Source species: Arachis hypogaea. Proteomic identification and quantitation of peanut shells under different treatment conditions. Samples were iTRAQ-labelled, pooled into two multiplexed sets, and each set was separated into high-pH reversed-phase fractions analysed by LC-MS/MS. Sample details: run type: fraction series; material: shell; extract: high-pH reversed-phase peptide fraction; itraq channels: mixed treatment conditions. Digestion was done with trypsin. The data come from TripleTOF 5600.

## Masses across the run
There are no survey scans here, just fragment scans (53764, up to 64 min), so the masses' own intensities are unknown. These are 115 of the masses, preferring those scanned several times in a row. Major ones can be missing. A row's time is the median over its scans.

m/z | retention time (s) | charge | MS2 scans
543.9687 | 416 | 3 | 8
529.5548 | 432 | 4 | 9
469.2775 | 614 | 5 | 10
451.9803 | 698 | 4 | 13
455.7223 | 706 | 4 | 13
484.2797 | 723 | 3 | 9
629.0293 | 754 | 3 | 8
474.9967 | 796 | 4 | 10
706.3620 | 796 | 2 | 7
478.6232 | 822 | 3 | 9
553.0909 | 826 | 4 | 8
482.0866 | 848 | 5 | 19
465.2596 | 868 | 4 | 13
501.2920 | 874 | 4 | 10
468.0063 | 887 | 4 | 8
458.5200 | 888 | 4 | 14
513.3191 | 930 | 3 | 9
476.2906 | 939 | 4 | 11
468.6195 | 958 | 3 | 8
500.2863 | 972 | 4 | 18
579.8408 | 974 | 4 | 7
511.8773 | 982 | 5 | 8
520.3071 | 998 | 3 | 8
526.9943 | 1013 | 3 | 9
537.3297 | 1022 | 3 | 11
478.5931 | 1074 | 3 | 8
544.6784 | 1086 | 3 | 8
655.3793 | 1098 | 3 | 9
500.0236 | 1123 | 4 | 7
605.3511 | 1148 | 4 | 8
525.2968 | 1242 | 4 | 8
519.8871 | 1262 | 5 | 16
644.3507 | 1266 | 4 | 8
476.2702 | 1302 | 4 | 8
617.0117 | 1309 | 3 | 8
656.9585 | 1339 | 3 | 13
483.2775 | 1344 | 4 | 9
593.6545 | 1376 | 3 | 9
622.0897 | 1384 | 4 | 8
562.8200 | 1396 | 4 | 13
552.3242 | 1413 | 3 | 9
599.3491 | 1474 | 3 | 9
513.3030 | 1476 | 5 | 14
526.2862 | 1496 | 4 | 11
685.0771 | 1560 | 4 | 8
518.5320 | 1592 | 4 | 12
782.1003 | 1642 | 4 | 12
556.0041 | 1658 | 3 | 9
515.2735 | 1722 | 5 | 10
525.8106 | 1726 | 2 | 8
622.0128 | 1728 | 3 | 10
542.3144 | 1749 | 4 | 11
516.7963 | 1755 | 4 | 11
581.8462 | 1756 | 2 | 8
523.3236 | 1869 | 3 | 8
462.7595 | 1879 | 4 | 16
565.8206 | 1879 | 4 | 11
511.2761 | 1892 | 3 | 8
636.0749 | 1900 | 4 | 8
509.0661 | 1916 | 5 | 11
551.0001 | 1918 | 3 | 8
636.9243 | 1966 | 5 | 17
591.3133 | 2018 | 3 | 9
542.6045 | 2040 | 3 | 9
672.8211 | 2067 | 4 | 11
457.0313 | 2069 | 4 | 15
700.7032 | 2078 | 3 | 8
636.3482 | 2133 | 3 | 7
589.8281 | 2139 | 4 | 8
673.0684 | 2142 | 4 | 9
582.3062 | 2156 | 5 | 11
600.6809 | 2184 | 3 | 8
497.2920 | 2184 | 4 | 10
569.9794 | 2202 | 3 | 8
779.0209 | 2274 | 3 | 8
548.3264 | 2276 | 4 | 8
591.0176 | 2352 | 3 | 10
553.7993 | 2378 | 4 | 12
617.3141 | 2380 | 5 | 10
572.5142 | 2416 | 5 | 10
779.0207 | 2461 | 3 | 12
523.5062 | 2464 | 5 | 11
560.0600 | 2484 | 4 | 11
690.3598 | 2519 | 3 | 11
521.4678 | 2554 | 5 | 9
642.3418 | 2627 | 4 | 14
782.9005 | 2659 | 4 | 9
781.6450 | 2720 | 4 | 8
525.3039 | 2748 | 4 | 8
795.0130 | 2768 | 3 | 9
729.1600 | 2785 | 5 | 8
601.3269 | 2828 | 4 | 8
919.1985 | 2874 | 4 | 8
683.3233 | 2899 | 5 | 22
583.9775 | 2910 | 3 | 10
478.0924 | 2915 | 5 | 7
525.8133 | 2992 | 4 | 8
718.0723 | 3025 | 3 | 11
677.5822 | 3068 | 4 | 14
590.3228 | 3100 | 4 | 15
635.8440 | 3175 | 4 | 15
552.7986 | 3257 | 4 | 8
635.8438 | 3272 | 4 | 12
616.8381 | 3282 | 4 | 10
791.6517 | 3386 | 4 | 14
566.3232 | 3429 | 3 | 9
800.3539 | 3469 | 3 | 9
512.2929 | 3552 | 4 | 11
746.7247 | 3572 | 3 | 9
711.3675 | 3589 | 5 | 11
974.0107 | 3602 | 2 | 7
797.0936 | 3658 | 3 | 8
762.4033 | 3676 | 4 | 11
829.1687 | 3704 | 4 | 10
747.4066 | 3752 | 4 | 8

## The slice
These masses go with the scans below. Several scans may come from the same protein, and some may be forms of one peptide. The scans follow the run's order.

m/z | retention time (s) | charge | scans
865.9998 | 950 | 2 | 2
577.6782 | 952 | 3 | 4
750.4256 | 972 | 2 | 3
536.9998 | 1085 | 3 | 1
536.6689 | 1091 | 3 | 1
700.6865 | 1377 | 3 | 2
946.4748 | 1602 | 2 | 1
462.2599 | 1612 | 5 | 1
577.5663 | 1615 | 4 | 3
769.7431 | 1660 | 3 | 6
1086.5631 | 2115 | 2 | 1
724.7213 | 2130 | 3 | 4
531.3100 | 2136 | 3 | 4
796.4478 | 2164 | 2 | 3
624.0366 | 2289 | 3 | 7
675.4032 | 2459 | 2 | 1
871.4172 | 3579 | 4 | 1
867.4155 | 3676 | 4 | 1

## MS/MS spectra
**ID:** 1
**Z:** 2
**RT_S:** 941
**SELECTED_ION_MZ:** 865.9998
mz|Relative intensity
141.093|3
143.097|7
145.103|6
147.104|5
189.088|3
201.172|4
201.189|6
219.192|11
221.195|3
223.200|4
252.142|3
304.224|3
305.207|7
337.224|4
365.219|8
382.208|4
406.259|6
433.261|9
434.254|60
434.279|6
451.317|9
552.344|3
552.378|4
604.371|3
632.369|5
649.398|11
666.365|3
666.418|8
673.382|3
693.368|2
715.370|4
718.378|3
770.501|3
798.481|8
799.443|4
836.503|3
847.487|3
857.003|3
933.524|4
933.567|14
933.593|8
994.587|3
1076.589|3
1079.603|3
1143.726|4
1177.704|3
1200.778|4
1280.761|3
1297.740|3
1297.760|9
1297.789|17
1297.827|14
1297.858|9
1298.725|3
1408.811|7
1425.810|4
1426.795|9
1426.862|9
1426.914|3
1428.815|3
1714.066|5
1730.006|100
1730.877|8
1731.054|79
What it could be:
- [+304.2054]-EPGPLPGINTK[+304.2054] | confident
From: lactoylglutathione lyase (Ahy_A03g014445, A0A445DY22)
Annotation:
- internal PGPL, 365.22
- internal PGIN, 382.21
- a1, 406.26
- b1, 434.25
- y1, 451.32
- y2, 552.38
- y10 2+, 649.40
- y3, 666.42
- b5, 798.48
- y5, 836.50
- p-H2O 2+, 857.00
- y6, 933.57
- y8, 1143.73
- y10-NH3, 1280.76
- y10, 1297.79

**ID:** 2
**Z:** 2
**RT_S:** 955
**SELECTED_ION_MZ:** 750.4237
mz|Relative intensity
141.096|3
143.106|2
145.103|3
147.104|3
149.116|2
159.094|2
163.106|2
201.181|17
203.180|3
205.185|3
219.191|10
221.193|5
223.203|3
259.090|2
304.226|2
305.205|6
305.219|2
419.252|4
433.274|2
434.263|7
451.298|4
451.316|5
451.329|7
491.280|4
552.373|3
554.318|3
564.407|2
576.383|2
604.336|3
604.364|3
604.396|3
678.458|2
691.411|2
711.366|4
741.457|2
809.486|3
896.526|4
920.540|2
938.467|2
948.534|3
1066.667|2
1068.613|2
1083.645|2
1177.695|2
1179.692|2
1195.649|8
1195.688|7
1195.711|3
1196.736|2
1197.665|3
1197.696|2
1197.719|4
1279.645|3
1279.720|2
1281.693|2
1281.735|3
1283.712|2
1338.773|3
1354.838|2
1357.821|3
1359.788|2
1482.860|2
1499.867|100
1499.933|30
What it could be:
- [+304.2054]-EGISWATK[+304.2054] | probable
From: inositol-3-phosphate synthase (Ahy_A03g011898, A0A444ZX63)
Annotation:
- immonium W, 159.09
- b1, 434.26
- y1, 451.32
- b2, 491.28
- y2, 552.37
- b3, 604.36
- b4, 691.41
- y4, 809.49
- y5, 896.53
- b6, 948.53

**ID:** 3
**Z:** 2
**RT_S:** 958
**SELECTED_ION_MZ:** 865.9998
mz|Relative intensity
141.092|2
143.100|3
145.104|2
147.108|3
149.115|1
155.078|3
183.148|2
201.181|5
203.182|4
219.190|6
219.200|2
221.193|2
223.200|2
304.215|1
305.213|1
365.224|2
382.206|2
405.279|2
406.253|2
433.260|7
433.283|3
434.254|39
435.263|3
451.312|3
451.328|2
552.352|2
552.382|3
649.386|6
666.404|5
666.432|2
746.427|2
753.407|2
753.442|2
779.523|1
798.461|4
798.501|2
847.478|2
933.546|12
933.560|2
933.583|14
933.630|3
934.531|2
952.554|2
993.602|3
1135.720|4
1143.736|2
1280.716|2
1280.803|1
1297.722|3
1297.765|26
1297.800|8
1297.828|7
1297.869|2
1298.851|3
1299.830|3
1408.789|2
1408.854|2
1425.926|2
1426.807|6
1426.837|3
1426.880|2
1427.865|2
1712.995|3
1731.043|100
Same precursor as scan 1 and at about the same time. Shared peaks include scan 1's b1, y1, y3, y6, y10 and y10 2+.
What it could be:
- [+304.2054]-EPGPLPGINTK[+304.2054] | confident
From: lactoylglutathione lyase (Ahy_A03g014445, A0A445DY22)
Annotation:
- tag ion, 305.21
- internal PGIN, 382.21
- a1, 406.25
- b1, 434.25
- y1, 451.31
- y2, 552.35
- y10 2+, 649.39
- y3, 666.40
- b5, 798.46
- y6, 933.56
- b7-H2O, 934.53
- b10, 1280.72
- y10, 1297.77

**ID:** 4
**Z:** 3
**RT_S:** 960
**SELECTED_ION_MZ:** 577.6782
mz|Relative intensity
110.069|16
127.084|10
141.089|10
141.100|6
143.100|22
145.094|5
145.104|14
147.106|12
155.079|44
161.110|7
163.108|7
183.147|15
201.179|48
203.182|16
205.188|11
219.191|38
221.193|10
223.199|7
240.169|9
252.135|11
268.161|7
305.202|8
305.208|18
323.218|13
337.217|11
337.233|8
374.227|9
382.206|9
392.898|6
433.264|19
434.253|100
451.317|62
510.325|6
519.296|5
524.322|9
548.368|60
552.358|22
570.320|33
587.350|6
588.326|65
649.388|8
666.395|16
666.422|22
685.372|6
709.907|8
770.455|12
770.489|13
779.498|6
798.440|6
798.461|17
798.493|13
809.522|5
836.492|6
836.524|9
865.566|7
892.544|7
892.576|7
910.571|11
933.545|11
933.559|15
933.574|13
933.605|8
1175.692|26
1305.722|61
The same neutral mass as scan 1, at another charge and at about the same time. Recurring here: that scan's b1, y1, y3, y6 and y10 2+.
What it could be:
- [+304.2054]-EPGPLPGINTK[+304.2054] | confident
From: lactoylglutathione lyase (Ahy_A03g014445, A0A445DY22)
Annotation:
- internal PGP, 252.14
- tag ion, 305.21
- internal PGIN, 382.21
- y10 3+, 433.26
- b1, 434.25
- y1, 451.32
- y2, 552.36
- b3-H2O, 570.32
- b3, 588.33
- y10 2+, 649.39
- y3, 666.42
- b4, 685.37
- y4, 779.50
- b5, 798.46
- y5, 836.52
- y6, 933.57

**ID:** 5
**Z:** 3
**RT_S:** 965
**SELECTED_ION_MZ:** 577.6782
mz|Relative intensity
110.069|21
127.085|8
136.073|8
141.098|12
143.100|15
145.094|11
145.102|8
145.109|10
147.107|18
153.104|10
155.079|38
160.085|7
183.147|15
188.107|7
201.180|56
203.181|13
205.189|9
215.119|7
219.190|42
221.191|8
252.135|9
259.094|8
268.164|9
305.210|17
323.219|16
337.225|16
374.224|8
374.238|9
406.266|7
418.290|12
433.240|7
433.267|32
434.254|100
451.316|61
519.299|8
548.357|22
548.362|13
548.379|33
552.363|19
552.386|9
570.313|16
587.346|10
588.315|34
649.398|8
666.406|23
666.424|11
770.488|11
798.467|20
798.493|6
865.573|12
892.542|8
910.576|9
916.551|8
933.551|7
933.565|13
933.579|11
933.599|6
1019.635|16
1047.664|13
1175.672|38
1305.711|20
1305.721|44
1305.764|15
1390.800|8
Same precursor as scan 4 and at about the same time. The peaks in common include scan 4's b1, b5, y1, y2, y3, y6 and y10 2+.
What it could be:
- [+304.2054]-EPGPLPGINTK[+304.2054] | confident
From: lactoylglutathione lyase (Ahy_A03g014445, A0A445DY22)
Annotation:
- internal PGP, 252.14
- internal GPL, 268.16
- tag ion, 305.21
- a1, 406.27
- b1, 434.25
- y1, 451.32
- y2, 552.36
- b3-H2O, 570.31
- y10 2+, 649.40
- y3, 666.41
- b5, 798.47
- y6-NH3, 916.55
- y6, 933.57

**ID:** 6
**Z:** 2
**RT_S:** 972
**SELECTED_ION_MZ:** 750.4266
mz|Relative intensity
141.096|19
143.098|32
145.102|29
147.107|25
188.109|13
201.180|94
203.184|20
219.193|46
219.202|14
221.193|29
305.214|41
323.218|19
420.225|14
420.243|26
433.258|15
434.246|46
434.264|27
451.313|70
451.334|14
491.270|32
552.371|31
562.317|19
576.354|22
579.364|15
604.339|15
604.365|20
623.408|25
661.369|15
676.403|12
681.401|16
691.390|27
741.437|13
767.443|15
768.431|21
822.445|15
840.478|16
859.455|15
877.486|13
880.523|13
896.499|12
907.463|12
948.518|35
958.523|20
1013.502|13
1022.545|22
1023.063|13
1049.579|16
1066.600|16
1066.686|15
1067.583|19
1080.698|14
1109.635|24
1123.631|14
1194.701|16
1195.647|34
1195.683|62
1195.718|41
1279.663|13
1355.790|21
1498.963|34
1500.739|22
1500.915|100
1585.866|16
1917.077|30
The same precursor as scan 2 and at about the same time. The peaks in common include scan 2's b1, b2, b3, b6, y1 and y2.
What it could be:
- [+304.2054]-EGISWATK[+304.2054] | confident
From: inositol-3-phosphate synthase (Ahy_A03g011898, A0A444ZX63)
Annotation:
- tag ion, 305.21
- b1, 434.26
- y1, 451.31
- b2, 491.27
- y2, 552.37
- b3, 604.37
- y3, 623.41
- b4, 691.39
- p-H2O 2+, 741.44
- b5-H2O, 859.46
- b5, 877.49
- y5, 896.50
- b6, 948.52
- y7-NH3, 1049.58
- y7, 1066.60

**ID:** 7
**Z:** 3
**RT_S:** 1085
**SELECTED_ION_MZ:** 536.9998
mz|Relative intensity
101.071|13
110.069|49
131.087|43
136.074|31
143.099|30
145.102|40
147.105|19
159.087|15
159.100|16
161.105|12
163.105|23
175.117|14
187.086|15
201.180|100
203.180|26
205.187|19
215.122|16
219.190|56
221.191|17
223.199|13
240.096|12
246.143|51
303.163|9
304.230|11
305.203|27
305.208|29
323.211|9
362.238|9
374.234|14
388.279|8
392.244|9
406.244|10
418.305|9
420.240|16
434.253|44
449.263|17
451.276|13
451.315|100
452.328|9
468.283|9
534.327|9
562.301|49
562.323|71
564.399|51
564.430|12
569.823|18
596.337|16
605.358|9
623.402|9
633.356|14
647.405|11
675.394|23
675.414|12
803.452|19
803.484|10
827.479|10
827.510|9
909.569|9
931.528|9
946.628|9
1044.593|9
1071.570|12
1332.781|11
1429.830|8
What it could be:
- [+304.2054]-EQIQQIIK[+304.2054] at M+1 | confident
From: a variant or close relative of inositol-3-phosphate synthase (Ahy_A03g011898, A0A444ZX63)
Annotation:
- immonium Q, 101.07
- tag ion, 305.21
- b1, 434.25
- y1, 451.32
- y2, 564.40
- a3, 647.41
- b3, 675.39
- b4, 803.45
- b6, 1044.59

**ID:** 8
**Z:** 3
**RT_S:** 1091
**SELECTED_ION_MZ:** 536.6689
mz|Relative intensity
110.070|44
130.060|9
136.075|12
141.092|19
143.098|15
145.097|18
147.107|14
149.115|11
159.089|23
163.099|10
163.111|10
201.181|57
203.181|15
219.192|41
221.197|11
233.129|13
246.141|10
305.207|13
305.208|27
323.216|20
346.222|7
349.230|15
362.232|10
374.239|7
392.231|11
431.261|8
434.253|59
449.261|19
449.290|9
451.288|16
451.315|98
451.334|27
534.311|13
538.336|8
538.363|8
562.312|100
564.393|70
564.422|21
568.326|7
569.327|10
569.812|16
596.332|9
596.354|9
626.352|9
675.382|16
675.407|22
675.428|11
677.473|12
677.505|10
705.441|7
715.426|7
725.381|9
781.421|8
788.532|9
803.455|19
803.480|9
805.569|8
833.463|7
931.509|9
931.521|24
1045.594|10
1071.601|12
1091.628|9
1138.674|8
What it could be:
- [+304.2054]-EQIQQIIK[+304.2054] | confident
From: a variant or close relative of inositol-3-phosphate synthase (Ahy_A03g011898, A0A444ZX63)
Annotation:
- b1, 434.25
- y1, 451.32
- a2, 534.31
- b2, 562.31
- y2, 564.39
- b3, 675.41
- y3, 677.47
- y4-NH3, 788.53
- b4, 803.46
- b5, 931.52

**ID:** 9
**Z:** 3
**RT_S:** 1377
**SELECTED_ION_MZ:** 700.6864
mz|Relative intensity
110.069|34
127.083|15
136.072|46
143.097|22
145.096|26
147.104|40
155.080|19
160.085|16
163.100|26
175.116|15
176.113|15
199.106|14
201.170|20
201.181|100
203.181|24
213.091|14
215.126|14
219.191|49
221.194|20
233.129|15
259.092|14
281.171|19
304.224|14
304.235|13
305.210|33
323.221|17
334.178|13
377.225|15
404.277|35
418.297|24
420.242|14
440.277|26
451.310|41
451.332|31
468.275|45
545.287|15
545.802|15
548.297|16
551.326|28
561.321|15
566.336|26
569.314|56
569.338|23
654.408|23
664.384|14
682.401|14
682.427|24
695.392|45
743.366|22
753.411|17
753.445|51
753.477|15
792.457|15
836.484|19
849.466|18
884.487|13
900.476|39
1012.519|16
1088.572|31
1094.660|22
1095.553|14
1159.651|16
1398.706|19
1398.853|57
What it could be:
- [+304.2054]-YTIAM[+15.9949]MGYGPEDK[+304.2054] | probable
- [+304.2054]-YTIAMM[+15.9949]GYGPEDK[+304.2054] | unlikely
Localization is not certain.
From: lactoylglutathione lyase (Ahy_A03g014445, A0A445DY22)
Annotation for the first candidate:
- immonium Y, 136.07
- tag ion, 305.21
- a1, 440.28
- y1, 451.31
- b1, 468.28
- y2, 566.34
- b2, 569.31
- a3, 654.41
- b3-H2O, 664.38
- b3, 682.40
- y3, 695.39
- b4, 753.45
- y5, 849.47
- b5, 900.48
- y6, 1012.52

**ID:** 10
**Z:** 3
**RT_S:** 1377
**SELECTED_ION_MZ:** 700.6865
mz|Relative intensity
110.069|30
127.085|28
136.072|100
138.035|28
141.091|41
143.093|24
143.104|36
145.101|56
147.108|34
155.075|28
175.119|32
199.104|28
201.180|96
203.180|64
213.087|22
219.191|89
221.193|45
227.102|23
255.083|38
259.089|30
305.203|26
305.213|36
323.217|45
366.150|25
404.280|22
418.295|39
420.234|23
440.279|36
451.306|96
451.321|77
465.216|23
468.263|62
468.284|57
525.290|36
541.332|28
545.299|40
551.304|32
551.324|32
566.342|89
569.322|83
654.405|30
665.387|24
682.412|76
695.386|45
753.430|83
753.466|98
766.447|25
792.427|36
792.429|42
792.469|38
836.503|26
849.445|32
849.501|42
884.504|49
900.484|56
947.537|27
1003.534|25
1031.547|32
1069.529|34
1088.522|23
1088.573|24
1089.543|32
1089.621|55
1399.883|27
The same precursor as scan 9 and at about the same time. Shared peaks include scan 9's b1, b2, b3, b4, b5, y1, y2 and y3.
What it could be:
- [+304.2054]-YTIAM[+15.9949]MGYGPEDK[+304.2054] | confident
From: lactoylglutathione lyase (Ahy_A03g014445, A0A445DY22)
Annotation:
- tag ion, 305.21
- a1, 440.28
- y1, 451.32
- b1, 468.28
- a2, 541.33
- b2-H2O, 551.30
- y2, 566.34
- b2, 569.32
- a3, 654.41
- b3, 682.41
- y3, 695.39
- b4, 753.43
- y4, 792.43
- b5, 900.48
- y7, 1069.53
- b7, 1088.52

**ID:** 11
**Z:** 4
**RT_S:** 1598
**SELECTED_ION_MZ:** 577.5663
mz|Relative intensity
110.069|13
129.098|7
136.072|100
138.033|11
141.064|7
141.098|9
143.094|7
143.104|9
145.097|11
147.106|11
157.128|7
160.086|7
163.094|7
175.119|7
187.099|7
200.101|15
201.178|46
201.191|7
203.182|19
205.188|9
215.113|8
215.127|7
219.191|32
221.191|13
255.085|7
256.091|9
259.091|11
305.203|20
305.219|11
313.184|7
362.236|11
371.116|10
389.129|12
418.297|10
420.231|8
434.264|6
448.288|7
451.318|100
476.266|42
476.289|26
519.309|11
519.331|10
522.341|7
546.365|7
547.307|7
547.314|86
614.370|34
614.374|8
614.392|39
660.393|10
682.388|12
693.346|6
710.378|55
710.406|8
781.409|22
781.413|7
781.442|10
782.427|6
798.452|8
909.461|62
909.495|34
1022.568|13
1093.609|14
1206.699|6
What it could be:
- [+304.2054]-GNAYAQIAIGTDDVYK[+304.2054] | confident
From: lactoylglutathione lyase (Ahy_A03g014445, A0A445DY22)
Annotation:
- internal AQI, 313.18
- b1, 362.24
- internal GTDD, 389.13
- a2, 448.29
- y1, 451.32
- a3, 519.31
- b3, 547.31
- y2, 614.37
- b4-NH3, 693.35
- b4, 710.38
- b5, 781.41
- b6, 909.46
- b7, 1022.57
- b8, 1093.61
- b9, 1206.70

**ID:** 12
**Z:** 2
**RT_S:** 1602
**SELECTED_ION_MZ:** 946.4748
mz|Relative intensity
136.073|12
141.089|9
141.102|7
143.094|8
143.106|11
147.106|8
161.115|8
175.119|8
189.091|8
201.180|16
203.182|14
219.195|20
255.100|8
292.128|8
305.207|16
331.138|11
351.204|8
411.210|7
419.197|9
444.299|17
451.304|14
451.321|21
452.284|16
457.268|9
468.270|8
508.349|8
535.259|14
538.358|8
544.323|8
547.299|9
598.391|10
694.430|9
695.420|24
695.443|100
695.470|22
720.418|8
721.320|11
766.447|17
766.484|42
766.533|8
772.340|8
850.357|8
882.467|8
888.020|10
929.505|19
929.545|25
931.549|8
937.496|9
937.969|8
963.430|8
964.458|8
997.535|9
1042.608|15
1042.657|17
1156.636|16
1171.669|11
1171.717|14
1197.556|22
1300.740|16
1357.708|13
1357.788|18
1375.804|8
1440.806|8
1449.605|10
What it could be:
- VGSYQGEEIYAPFK[+304.2054] | confident
From: inositol-3-phosphate synthase (Ahy_A03g011898, A0A444ZX63)
Annotation:
- immonium Y, 136.07
- y1, 451.32
- b5, 535.26
- y2, 598.39
- y3, 695.44
- b7, 721.32
- y4, 766.48
- b8, 850.36
- y5, 929.55
- p-H2O 2+, 937.50
- p-NH3 2+, 937.97
- b9, 963.43
- y6, 1042.61
- y7, 1171.67
- b11, 1197.56
- y8, 1300.74
- y9, 1357.71

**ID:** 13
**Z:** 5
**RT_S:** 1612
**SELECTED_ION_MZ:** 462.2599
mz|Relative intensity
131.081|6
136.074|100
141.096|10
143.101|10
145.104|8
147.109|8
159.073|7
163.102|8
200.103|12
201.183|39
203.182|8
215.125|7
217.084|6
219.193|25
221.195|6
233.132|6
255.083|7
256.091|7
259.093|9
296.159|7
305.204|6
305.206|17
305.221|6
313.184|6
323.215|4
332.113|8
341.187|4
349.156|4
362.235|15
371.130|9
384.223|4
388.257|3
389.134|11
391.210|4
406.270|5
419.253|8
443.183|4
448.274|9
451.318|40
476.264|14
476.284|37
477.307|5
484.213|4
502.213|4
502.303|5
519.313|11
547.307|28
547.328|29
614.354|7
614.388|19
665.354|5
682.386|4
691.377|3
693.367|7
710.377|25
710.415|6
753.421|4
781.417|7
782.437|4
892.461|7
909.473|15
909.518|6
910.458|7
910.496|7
The same neutral mass as scan 11, at another charge and at about the same time. Recurring here: scan 11's b1, b3, b4, b5, b6, y1 and y2.
What it could be:
- [+304.2054]-GNAYAQIAIGTDDVYK[+304.2054] | confident
From: lactoylglutathione lyase (Ahy_A03g014445, A0A445DY22)
Annotation:
- immonium Y, 136.07
- internal AQ, 200.10
- internal TD, 217.08
- b1, 362.24
- internal AQIA, 384.22
- y1, 451.32
- b2, 476.28
- a3, 519.31
- b3, 547.31
- y2, 614.39
- a4, 682.39
- y10-NH3 2+, 691.38
- b4, 710.38
- a5, 753.42
- b5, 781.42
- b6, 909.47

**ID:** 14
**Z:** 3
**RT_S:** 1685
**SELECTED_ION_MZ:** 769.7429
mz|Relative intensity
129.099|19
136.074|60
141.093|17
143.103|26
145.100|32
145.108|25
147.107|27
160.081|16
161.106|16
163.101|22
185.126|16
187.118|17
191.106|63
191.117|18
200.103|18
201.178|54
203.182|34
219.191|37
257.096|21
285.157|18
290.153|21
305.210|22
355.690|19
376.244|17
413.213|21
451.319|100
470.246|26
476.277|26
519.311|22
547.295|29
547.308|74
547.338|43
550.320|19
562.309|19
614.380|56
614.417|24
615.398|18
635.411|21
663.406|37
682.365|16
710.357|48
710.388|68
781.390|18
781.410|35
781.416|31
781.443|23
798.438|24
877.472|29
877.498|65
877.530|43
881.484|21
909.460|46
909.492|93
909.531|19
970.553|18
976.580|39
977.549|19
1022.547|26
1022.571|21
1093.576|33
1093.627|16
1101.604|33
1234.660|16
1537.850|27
Same neutral mass as scan 11, at another charge. Recurring here: scan 11's b3, b4, b5, b6, b7, y1 and y2.
What it could be:
- [+304.2054]-GNAYAQIAIGTDDVYK[+304.2054] | confident
From: lactoylglutathione lyase (Ahy_A03g014445, A0A445DY22)
Annotation:
- immonium Y, 136.07
- tag ion, 305.21
- y1, 451.32
- b2, 476.28
- a3, 519.31
- b3, 547.31
- y2, 614.38
- b4, 710.39
- b5, 781.42
- b6, 909.46
- b7, 1022.55
- b8, 1093.58

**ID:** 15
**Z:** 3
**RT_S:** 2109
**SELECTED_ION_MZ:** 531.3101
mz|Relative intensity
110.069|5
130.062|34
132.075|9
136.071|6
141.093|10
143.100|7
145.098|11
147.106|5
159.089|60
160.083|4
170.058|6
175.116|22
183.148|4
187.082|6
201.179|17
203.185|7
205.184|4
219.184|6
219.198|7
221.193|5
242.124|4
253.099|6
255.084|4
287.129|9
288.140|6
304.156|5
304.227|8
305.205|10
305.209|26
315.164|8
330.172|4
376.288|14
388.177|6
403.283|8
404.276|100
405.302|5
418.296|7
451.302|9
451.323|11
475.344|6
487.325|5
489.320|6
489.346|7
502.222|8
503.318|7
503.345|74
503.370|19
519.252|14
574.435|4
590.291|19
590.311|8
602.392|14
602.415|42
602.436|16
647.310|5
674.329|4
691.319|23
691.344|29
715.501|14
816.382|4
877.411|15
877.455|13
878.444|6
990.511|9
What it could be:
- [+304.2054]-VVVLWTANTER | confident
From: inositol-3-phosphate synthase (Ahy_A03g011898, A0A444ZX63)
Annotation:
- immonium W, 159.09
- y1, 175.12
- y2-NH3, 287.13
- y2, 304.16
- tag ion, 305.21
- a1, 376.29
- y3-NH3, 388.18
- b1, 404.28
- a2, 475.34
- y4-NH3, 502.22
- b2, 503.35
- y4, 519.25
- y5, 590.29
- b3, 602.42
- y6, 691.34
- b4, 715.50
- y7, 877.41
- y8, 990.51

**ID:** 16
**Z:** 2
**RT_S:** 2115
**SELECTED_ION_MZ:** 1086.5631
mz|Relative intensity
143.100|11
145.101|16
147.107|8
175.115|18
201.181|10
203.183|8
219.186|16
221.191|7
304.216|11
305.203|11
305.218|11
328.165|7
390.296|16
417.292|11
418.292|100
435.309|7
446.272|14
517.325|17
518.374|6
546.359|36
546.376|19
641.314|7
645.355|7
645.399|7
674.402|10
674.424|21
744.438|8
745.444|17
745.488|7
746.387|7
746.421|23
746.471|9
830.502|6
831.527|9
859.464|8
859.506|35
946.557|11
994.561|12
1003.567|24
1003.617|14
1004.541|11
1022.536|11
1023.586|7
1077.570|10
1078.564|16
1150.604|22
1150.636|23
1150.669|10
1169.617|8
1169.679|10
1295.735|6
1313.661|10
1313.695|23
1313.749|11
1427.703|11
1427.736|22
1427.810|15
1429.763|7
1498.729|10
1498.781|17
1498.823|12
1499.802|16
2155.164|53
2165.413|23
What it could be:
- [+304.2054]-IQQANYFGSLTQASAIR | confident
From: inositol-3-phosphate synthase (Ahy_A03g011898, A0A444ZX63)
Annotation:
- internal QQA, 328.17
- a1, 390.30
- b1, 418.29
- y4, 446.27
- a2, 518.37
- b2, 546.36
- y6, 645.36
- b3, 674.42
- b4, 745.44
- y7, 746.42
- b5, 859.51
- y9, 946.56
- y10, 1003.57
- b6-H2O, 1004.54
- p-H2O 2+, 1077.57
- y11, 1150.64
- b7, 1169.62
- b9, 1313.70
- y13, 1427.74
- y14, 1498.78

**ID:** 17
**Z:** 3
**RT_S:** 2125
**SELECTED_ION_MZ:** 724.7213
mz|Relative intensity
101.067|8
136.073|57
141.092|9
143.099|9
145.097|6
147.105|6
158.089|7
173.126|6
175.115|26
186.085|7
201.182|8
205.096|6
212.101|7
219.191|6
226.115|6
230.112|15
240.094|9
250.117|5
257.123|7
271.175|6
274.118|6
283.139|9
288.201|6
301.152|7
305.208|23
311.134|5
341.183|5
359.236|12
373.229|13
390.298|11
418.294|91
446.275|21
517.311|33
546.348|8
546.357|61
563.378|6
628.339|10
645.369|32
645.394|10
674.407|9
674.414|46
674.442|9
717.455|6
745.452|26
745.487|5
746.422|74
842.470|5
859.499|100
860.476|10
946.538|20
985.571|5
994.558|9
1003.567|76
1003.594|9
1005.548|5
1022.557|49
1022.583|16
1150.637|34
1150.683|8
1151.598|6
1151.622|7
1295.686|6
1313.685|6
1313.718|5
The same neutral mass as scan 16, at another charge and at about the same time. Shared peaks include scan 16's b5, b9, y4, y6, y7, y9, y10 and y11.
What it could be:
- [+304.2054]-IQQANYFGSLTQASAIR | confident
From: inositol-3-phosphate synthase (Ahy_A03g011898, A0A444ZX63)
Annotation:
- immonium Y, 136.07
- internal FG, 205.10
- internal QQ, 257.12
- y2-NH3, 271.18
- internal TQA-H2O, 283.14
- y2, 288.20
- internal TQA, 301.15
- y3, 359.24
- a1, 390.30
- b1, 418.29
- y4, 446.28
- y5, 517.31
- b2, 546.36
- y6-NH3, 628.34
- y6, 645.37
- b3, 674.41
- a4, 717.46
- b4, 745.45
- y7, 746.42
- b5-NH3, 842.47
- b5, 859.50
- y9, 946.54
- y10, 1003.57
- b6-NH3, 1005.55
- b6, 1022.56
- y11, 1150.64
- b7-H2O, 1151.62
- b9-H2O, 1295.69
- b9, 1313.69

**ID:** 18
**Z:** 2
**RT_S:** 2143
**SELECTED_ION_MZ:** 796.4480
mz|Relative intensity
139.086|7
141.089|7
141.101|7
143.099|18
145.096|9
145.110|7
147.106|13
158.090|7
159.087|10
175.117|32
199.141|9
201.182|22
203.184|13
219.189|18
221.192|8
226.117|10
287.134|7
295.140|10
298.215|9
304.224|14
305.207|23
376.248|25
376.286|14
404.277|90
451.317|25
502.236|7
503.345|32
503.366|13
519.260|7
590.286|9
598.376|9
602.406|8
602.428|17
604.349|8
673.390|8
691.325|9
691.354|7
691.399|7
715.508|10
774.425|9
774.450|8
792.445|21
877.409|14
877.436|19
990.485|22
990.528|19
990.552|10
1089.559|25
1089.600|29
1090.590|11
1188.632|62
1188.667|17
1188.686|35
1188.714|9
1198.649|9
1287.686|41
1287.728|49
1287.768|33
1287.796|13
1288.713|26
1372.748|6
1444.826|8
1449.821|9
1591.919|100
Same neutral mass as scan 15, at another charge. The peaks in common include scan 15's b1, b2, b3, b4, y1, y5 and y7.
What it could be:
- [+304.2054]-VVVLWTANTER | confident
From: inositol-3-phosphate synthase (Ahy_A03g011898, A0A444ZX63)
Annotation:
- y1-NH3, 158.09
- immonium W, 159.09
- y1, 175.12
- y2-NH3, 287.13
- tag ion, 305.21
- a1, 376.29
- b1, 404.28
- b2, 503.35
- y5, 590.29
- b3, 602.41
- y6, 691.33
- b4, 715.51
- y7, 877.41
- y8, 990.49
- y9, 1089.56
- y10, 1188.63

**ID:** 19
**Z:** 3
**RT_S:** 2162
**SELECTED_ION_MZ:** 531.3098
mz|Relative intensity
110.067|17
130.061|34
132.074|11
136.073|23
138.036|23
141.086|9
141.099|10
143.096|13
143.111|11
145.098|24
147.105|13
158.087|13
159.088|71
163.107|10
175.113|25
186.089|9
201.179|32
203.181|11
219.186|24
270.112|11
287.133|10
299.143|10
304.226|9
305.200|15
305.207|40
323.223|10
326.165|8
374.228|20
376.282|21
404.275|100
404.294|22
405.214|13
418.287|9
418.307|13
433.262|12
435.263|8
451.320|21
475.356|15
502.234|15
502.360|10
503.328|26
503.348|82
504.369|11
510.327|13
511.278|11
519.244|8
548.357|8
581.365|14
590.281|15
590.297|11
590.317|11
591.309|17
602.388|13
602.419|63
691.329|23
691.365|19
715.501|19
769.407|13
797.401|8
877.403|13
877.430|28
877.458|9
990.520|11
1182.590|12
Same precursor as scan 15. Shared peaks include scan 15's b1, b2, b3, b4, y4, y5, y6 and y7.
What it could be:
- [+304.2054]-VVVLWTANTER | confident
From: inositol-3-phosphate synthase (Ahy_A03g011898, A0A444ZX63)
Annotation:
- y2-NH3, 287.13
- a1, 376.28
- b1, 404.28
- y3, 405.21
- a2, 475.36
- y4-NH3, 502.23
- b2, 503.35
- y4, 519.24
- y5, 590.30
- b3, 602.42
- y6, 691.33
- b4, 715.50
- y7, 877.40

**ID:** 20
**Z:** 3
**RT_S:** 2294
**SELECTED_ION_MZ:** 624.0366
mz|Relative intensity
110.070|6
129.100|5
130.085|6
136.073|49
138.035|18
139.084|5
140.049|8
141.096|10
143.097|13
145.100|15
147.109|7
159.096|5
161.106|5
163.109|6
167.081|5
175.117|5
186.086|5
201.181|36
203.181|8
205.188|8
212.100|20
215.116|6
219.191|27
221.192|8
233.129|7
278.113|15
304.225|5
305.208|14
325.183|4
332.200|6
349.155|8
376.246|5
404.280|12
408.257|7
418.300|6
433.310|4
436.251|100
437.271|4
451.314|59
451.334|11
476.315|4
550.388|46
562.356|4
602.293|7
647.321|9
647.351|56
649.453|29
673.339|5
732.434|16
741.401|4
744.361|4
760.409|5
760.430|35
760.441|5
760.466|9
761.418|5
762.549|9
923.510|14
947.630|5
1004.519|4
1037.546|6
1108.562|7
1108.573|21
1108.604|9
What it could be:
- [+304.2054]-MPNIYNALVVK[+304.2054] | confident
From: ATP synthase subunit beta, plastid (Ahy_B02g059665, A0A445AGZ1)
Annotation:
- immonium Y, 136.07
- internal NA, 186.09
- internal YN, 278.11
- a1, 408.26
- y1-H2O, 433.31
- b1, 436.25
- y1, 451.31
- y2, 550.39
- internal PNIYN, 602.29
- b3, 647.35
- y3, 649.45
- a4, 732.43
- b4, 760.43
- y4, 762.55
- b5, 923.51
- y6, 947.63
- b6, 1037.55
- b7, 1108.57

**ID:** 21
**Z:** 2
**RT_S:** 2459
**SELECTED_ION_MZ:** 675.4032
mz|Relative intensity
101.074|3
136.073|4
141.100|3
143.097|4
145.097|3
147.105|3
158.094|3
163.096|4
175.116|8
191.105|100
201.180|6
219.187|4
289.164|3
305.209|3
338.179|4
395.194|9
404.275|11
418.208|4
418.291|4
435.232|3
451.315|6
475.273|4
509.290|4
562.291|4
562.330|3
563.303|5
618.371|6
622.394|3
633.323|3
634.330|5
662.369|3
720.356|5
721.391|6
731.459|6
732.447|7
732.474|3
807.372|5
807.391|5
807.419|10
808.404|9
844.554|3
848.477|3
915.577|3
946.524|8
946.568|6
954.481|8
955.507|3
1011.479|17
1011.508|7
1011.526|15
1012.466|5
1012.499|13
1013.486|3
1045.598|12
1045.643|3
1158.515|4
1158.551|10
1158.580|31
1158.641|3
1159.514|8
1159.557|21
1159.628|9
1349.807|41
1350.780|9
What it could be:
- [+304.2054]-VVDLLAPYR | possible
- [+304.2054]-VVDILAPYR | unlikely
The I/L forms fit the peaks equally well.
From: ATP synthase subunit beta, plastid (Ahy_B02g059665, A0A445AGZ1)
Annotation for the first candidate:
- immonium Y, 136.07
- y1-NH3, 158.09
- y1, 175.12
- tag ion, 305.21
- y2, 338.18
- b1, 404.28
- y3-NH3, 418.21
- y3, 435.23
- b3, 618.37
- b4, 731.46
- y6, 732.45
- b5, 844.55
- b6, 915.58
- y8, 946.52
- p, 1349.81

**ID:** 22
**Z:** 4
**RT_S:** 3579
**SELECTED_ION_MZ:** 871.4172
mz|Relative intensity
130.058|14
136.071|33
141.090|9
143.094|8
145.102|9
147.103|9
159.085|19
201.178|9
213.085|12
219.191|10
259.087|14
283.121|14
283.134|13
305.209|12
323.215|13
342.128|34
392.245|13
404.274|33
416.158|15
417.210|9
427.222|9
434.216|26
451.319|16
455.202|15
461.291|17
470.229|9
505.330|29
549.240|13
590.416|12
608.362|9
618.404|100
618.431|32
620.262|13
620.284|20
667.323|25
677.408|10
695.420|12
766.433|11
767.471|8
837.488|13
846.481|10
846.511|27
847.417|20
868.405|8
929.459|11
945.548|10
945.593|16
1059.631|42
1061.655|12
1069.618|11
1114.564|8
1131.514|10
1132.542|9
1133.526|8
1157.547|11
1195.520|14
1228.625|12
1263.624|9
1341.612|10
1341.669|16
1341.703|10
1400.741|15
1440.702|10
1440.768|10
What it could be:
- [+304.2054]-SLLPMVNPDEIVFGGWDISNM[+15.9949]NLADAMGR | probable
From: inositol-3-phosphate synthase (Ahy_A03g011898, A0A444ZX63)
Annotation:
- internal PDE, 342.13
- b1, 392.25
- internal GGWD, 416.16
- y4, 434.22
- b2, 505.33
- y5, 549.24
- a3, 590.42
- b3, 618.40
- y6, 620.28
- b5, 846.51
- y8, 847.42
- b6, 945.59
- b7, 1059.63
- y11, 1195.52
- b10, 1400.74

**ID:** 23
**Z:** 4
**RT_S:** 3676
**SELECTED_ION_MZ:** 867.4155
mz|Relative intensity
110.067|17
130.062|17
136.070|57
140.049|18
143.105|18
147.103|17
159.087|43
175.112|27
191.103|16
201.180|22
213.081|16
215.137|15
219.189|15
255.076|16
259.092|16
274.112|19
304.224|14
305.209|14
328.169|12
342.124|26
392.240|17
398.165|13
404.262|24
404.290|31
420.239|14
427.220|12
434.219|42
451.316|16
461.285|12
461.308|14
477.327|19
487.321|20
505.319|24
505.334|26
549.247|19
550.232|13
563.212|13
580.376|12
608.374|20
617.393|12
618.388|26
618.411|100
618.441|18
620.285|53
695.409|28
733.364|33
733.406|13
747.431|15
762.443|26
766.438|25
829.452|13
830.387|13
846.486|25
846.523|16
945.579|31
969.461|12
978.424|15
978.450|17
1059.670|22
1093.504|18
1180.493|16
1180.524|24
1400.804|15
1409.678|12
Against scan 22, the neutral mass is about 16.01 Da lighter. The peaks in common include scan 22's b1, b2, b3, b6, y4, y5 and y6.
What it could be:
- [+304.2054]-SLLPMVNPDEIVFGGWDISNMNLADAMGR | probable
From: inositol-3-phosphate synthase (Ahy_A03g011898, A0A444ZX63)
Annotation:
- internal PMV, 328.17
- b1, 392.24
- y4, 434.22
- a2, 477.33
- b2-H2O, 487.32
- b2, 505.33
- y5, 549.25
- b3, 618.41
- y6, 620.29
- y7, 733.36
- y8-NH3, 830.39
- b6, 945.58
- y9, 978.45

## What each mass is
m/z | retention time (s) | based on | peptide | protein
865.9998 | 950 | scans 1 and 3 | [+304.2054]-EPGPLPGINTK[+304.2054] | lactoylglutathione lyase (A0A445DY22)
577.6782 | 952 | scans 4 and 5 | [+304.2054]-EPGPLPGINTK[+304.2054] | lactoylglutathione lyase (A0A445DY22)
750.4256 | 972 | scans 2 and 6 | [+304.2054]-EGISWATK[+304.2054] | inositol-3-phosphate synthase (A0A444ZX63)
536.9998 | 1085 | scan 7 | [+304.2054]-EQIQQIIK[+304.2054] at M+1 | a variant or close relative of inositol-3-phosphate synthase (A0A444ZX63)
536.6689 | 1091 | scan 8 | [+304.2054]-EQIQQIIK[+304.2054] | a variant or close relative of inositol-3-phosphate synthase (A0A444ZX63)
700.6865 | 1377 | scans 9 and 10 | [+304.2054]-YTIAM[+15.9949]MGYGPEDK[+304.2054] | lactoylglutathione lyase (A0A445DY22)
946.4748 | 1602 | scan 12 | VGSYQGEEIYAPFK[+304.2054] | inositol-3-phosphate synthase (A0A444ZX63)
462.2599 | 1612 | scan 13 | [+304.2054]-GNAYAQIAIGTDDVYK[+304.2054] | lactoylglutathione lyase (A0A445DY22)
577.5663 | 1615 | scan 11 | [+304.2054]-GNAYAQIAIGTDDVYK[+304.2054] | lactoylglutathione lyase (A0A445DY22)
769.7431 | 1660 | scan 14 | [+304.2054]-GNAYAQIAIGTDDVYK[+304.2054] | lactoylglutathione lyase (A0A445DY22)
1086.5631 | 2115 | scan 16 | [+304.2054]-IQQANYFGSLTQASAIR | inositol-3-phosphate synthase (A0A444ZX63)
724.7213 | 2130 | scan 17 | [+304.2054]-IQQANYFGSLTQASAIR | inositol-3-phosphate synthase (A0A444ZX63)
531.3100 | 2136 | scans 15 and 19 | [+304.2054]-VVVLWTANTER | inositol-3-phosphate synthase (A0A444ZX63)
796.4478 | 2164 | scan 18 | [+304.2054]-VVVLWTANTER | inositol-3-phosphate synthase (A0A444ZX63)
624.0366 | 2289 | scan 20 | [+304.2054]-MPNIYNALVVK[+304.2054] | ATP synthase subunit beta, plastid (A0A445AGZ1)
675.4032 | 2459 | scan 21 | [+304.2054]-VVDLLAPYR (I or L uncertain) | ATP synthase subunit beta, plastid (A0A445AGZ1)
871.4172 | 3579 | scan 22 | [+304.2054]-SLLPMVNPDEIVFGGWDISNM[+15.9949]NLADAMGR | inositol-3-phosphate synthase (A0A444ZX63)
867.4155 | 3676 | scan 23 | [+304.2054]-SLLPMVNPDEIVFGGWDISNMNLADAMGR | inositol-3-phosphate synthase (A0A444ZX63)

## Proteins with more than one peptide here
- Scans 1, 3, 4, 5, 9, 10, 11, 13 and 14: 3 peptides of lactoylglutathione lyase (Ahy_A03g014445, A0A445DY22). These scans cover residues 272-284, 302-317 and 332-342 of its 367 residues.
- Scans 2, 6, 7, 8, 12, 15, 16, 17, 18, 19, 22 and 23: 6 peptides of inositol-3-phosphate synthase (Ahy_A03g011898, A0A444ZX63) or of its close relatives.
- Scans 20 and 21: 2 peptides of ATP synthase subunit beta, plastid (Ahy_B02g059665, A0A445AGZ1). These scans cover residues 34-44 and 149-157 of its 617 residues.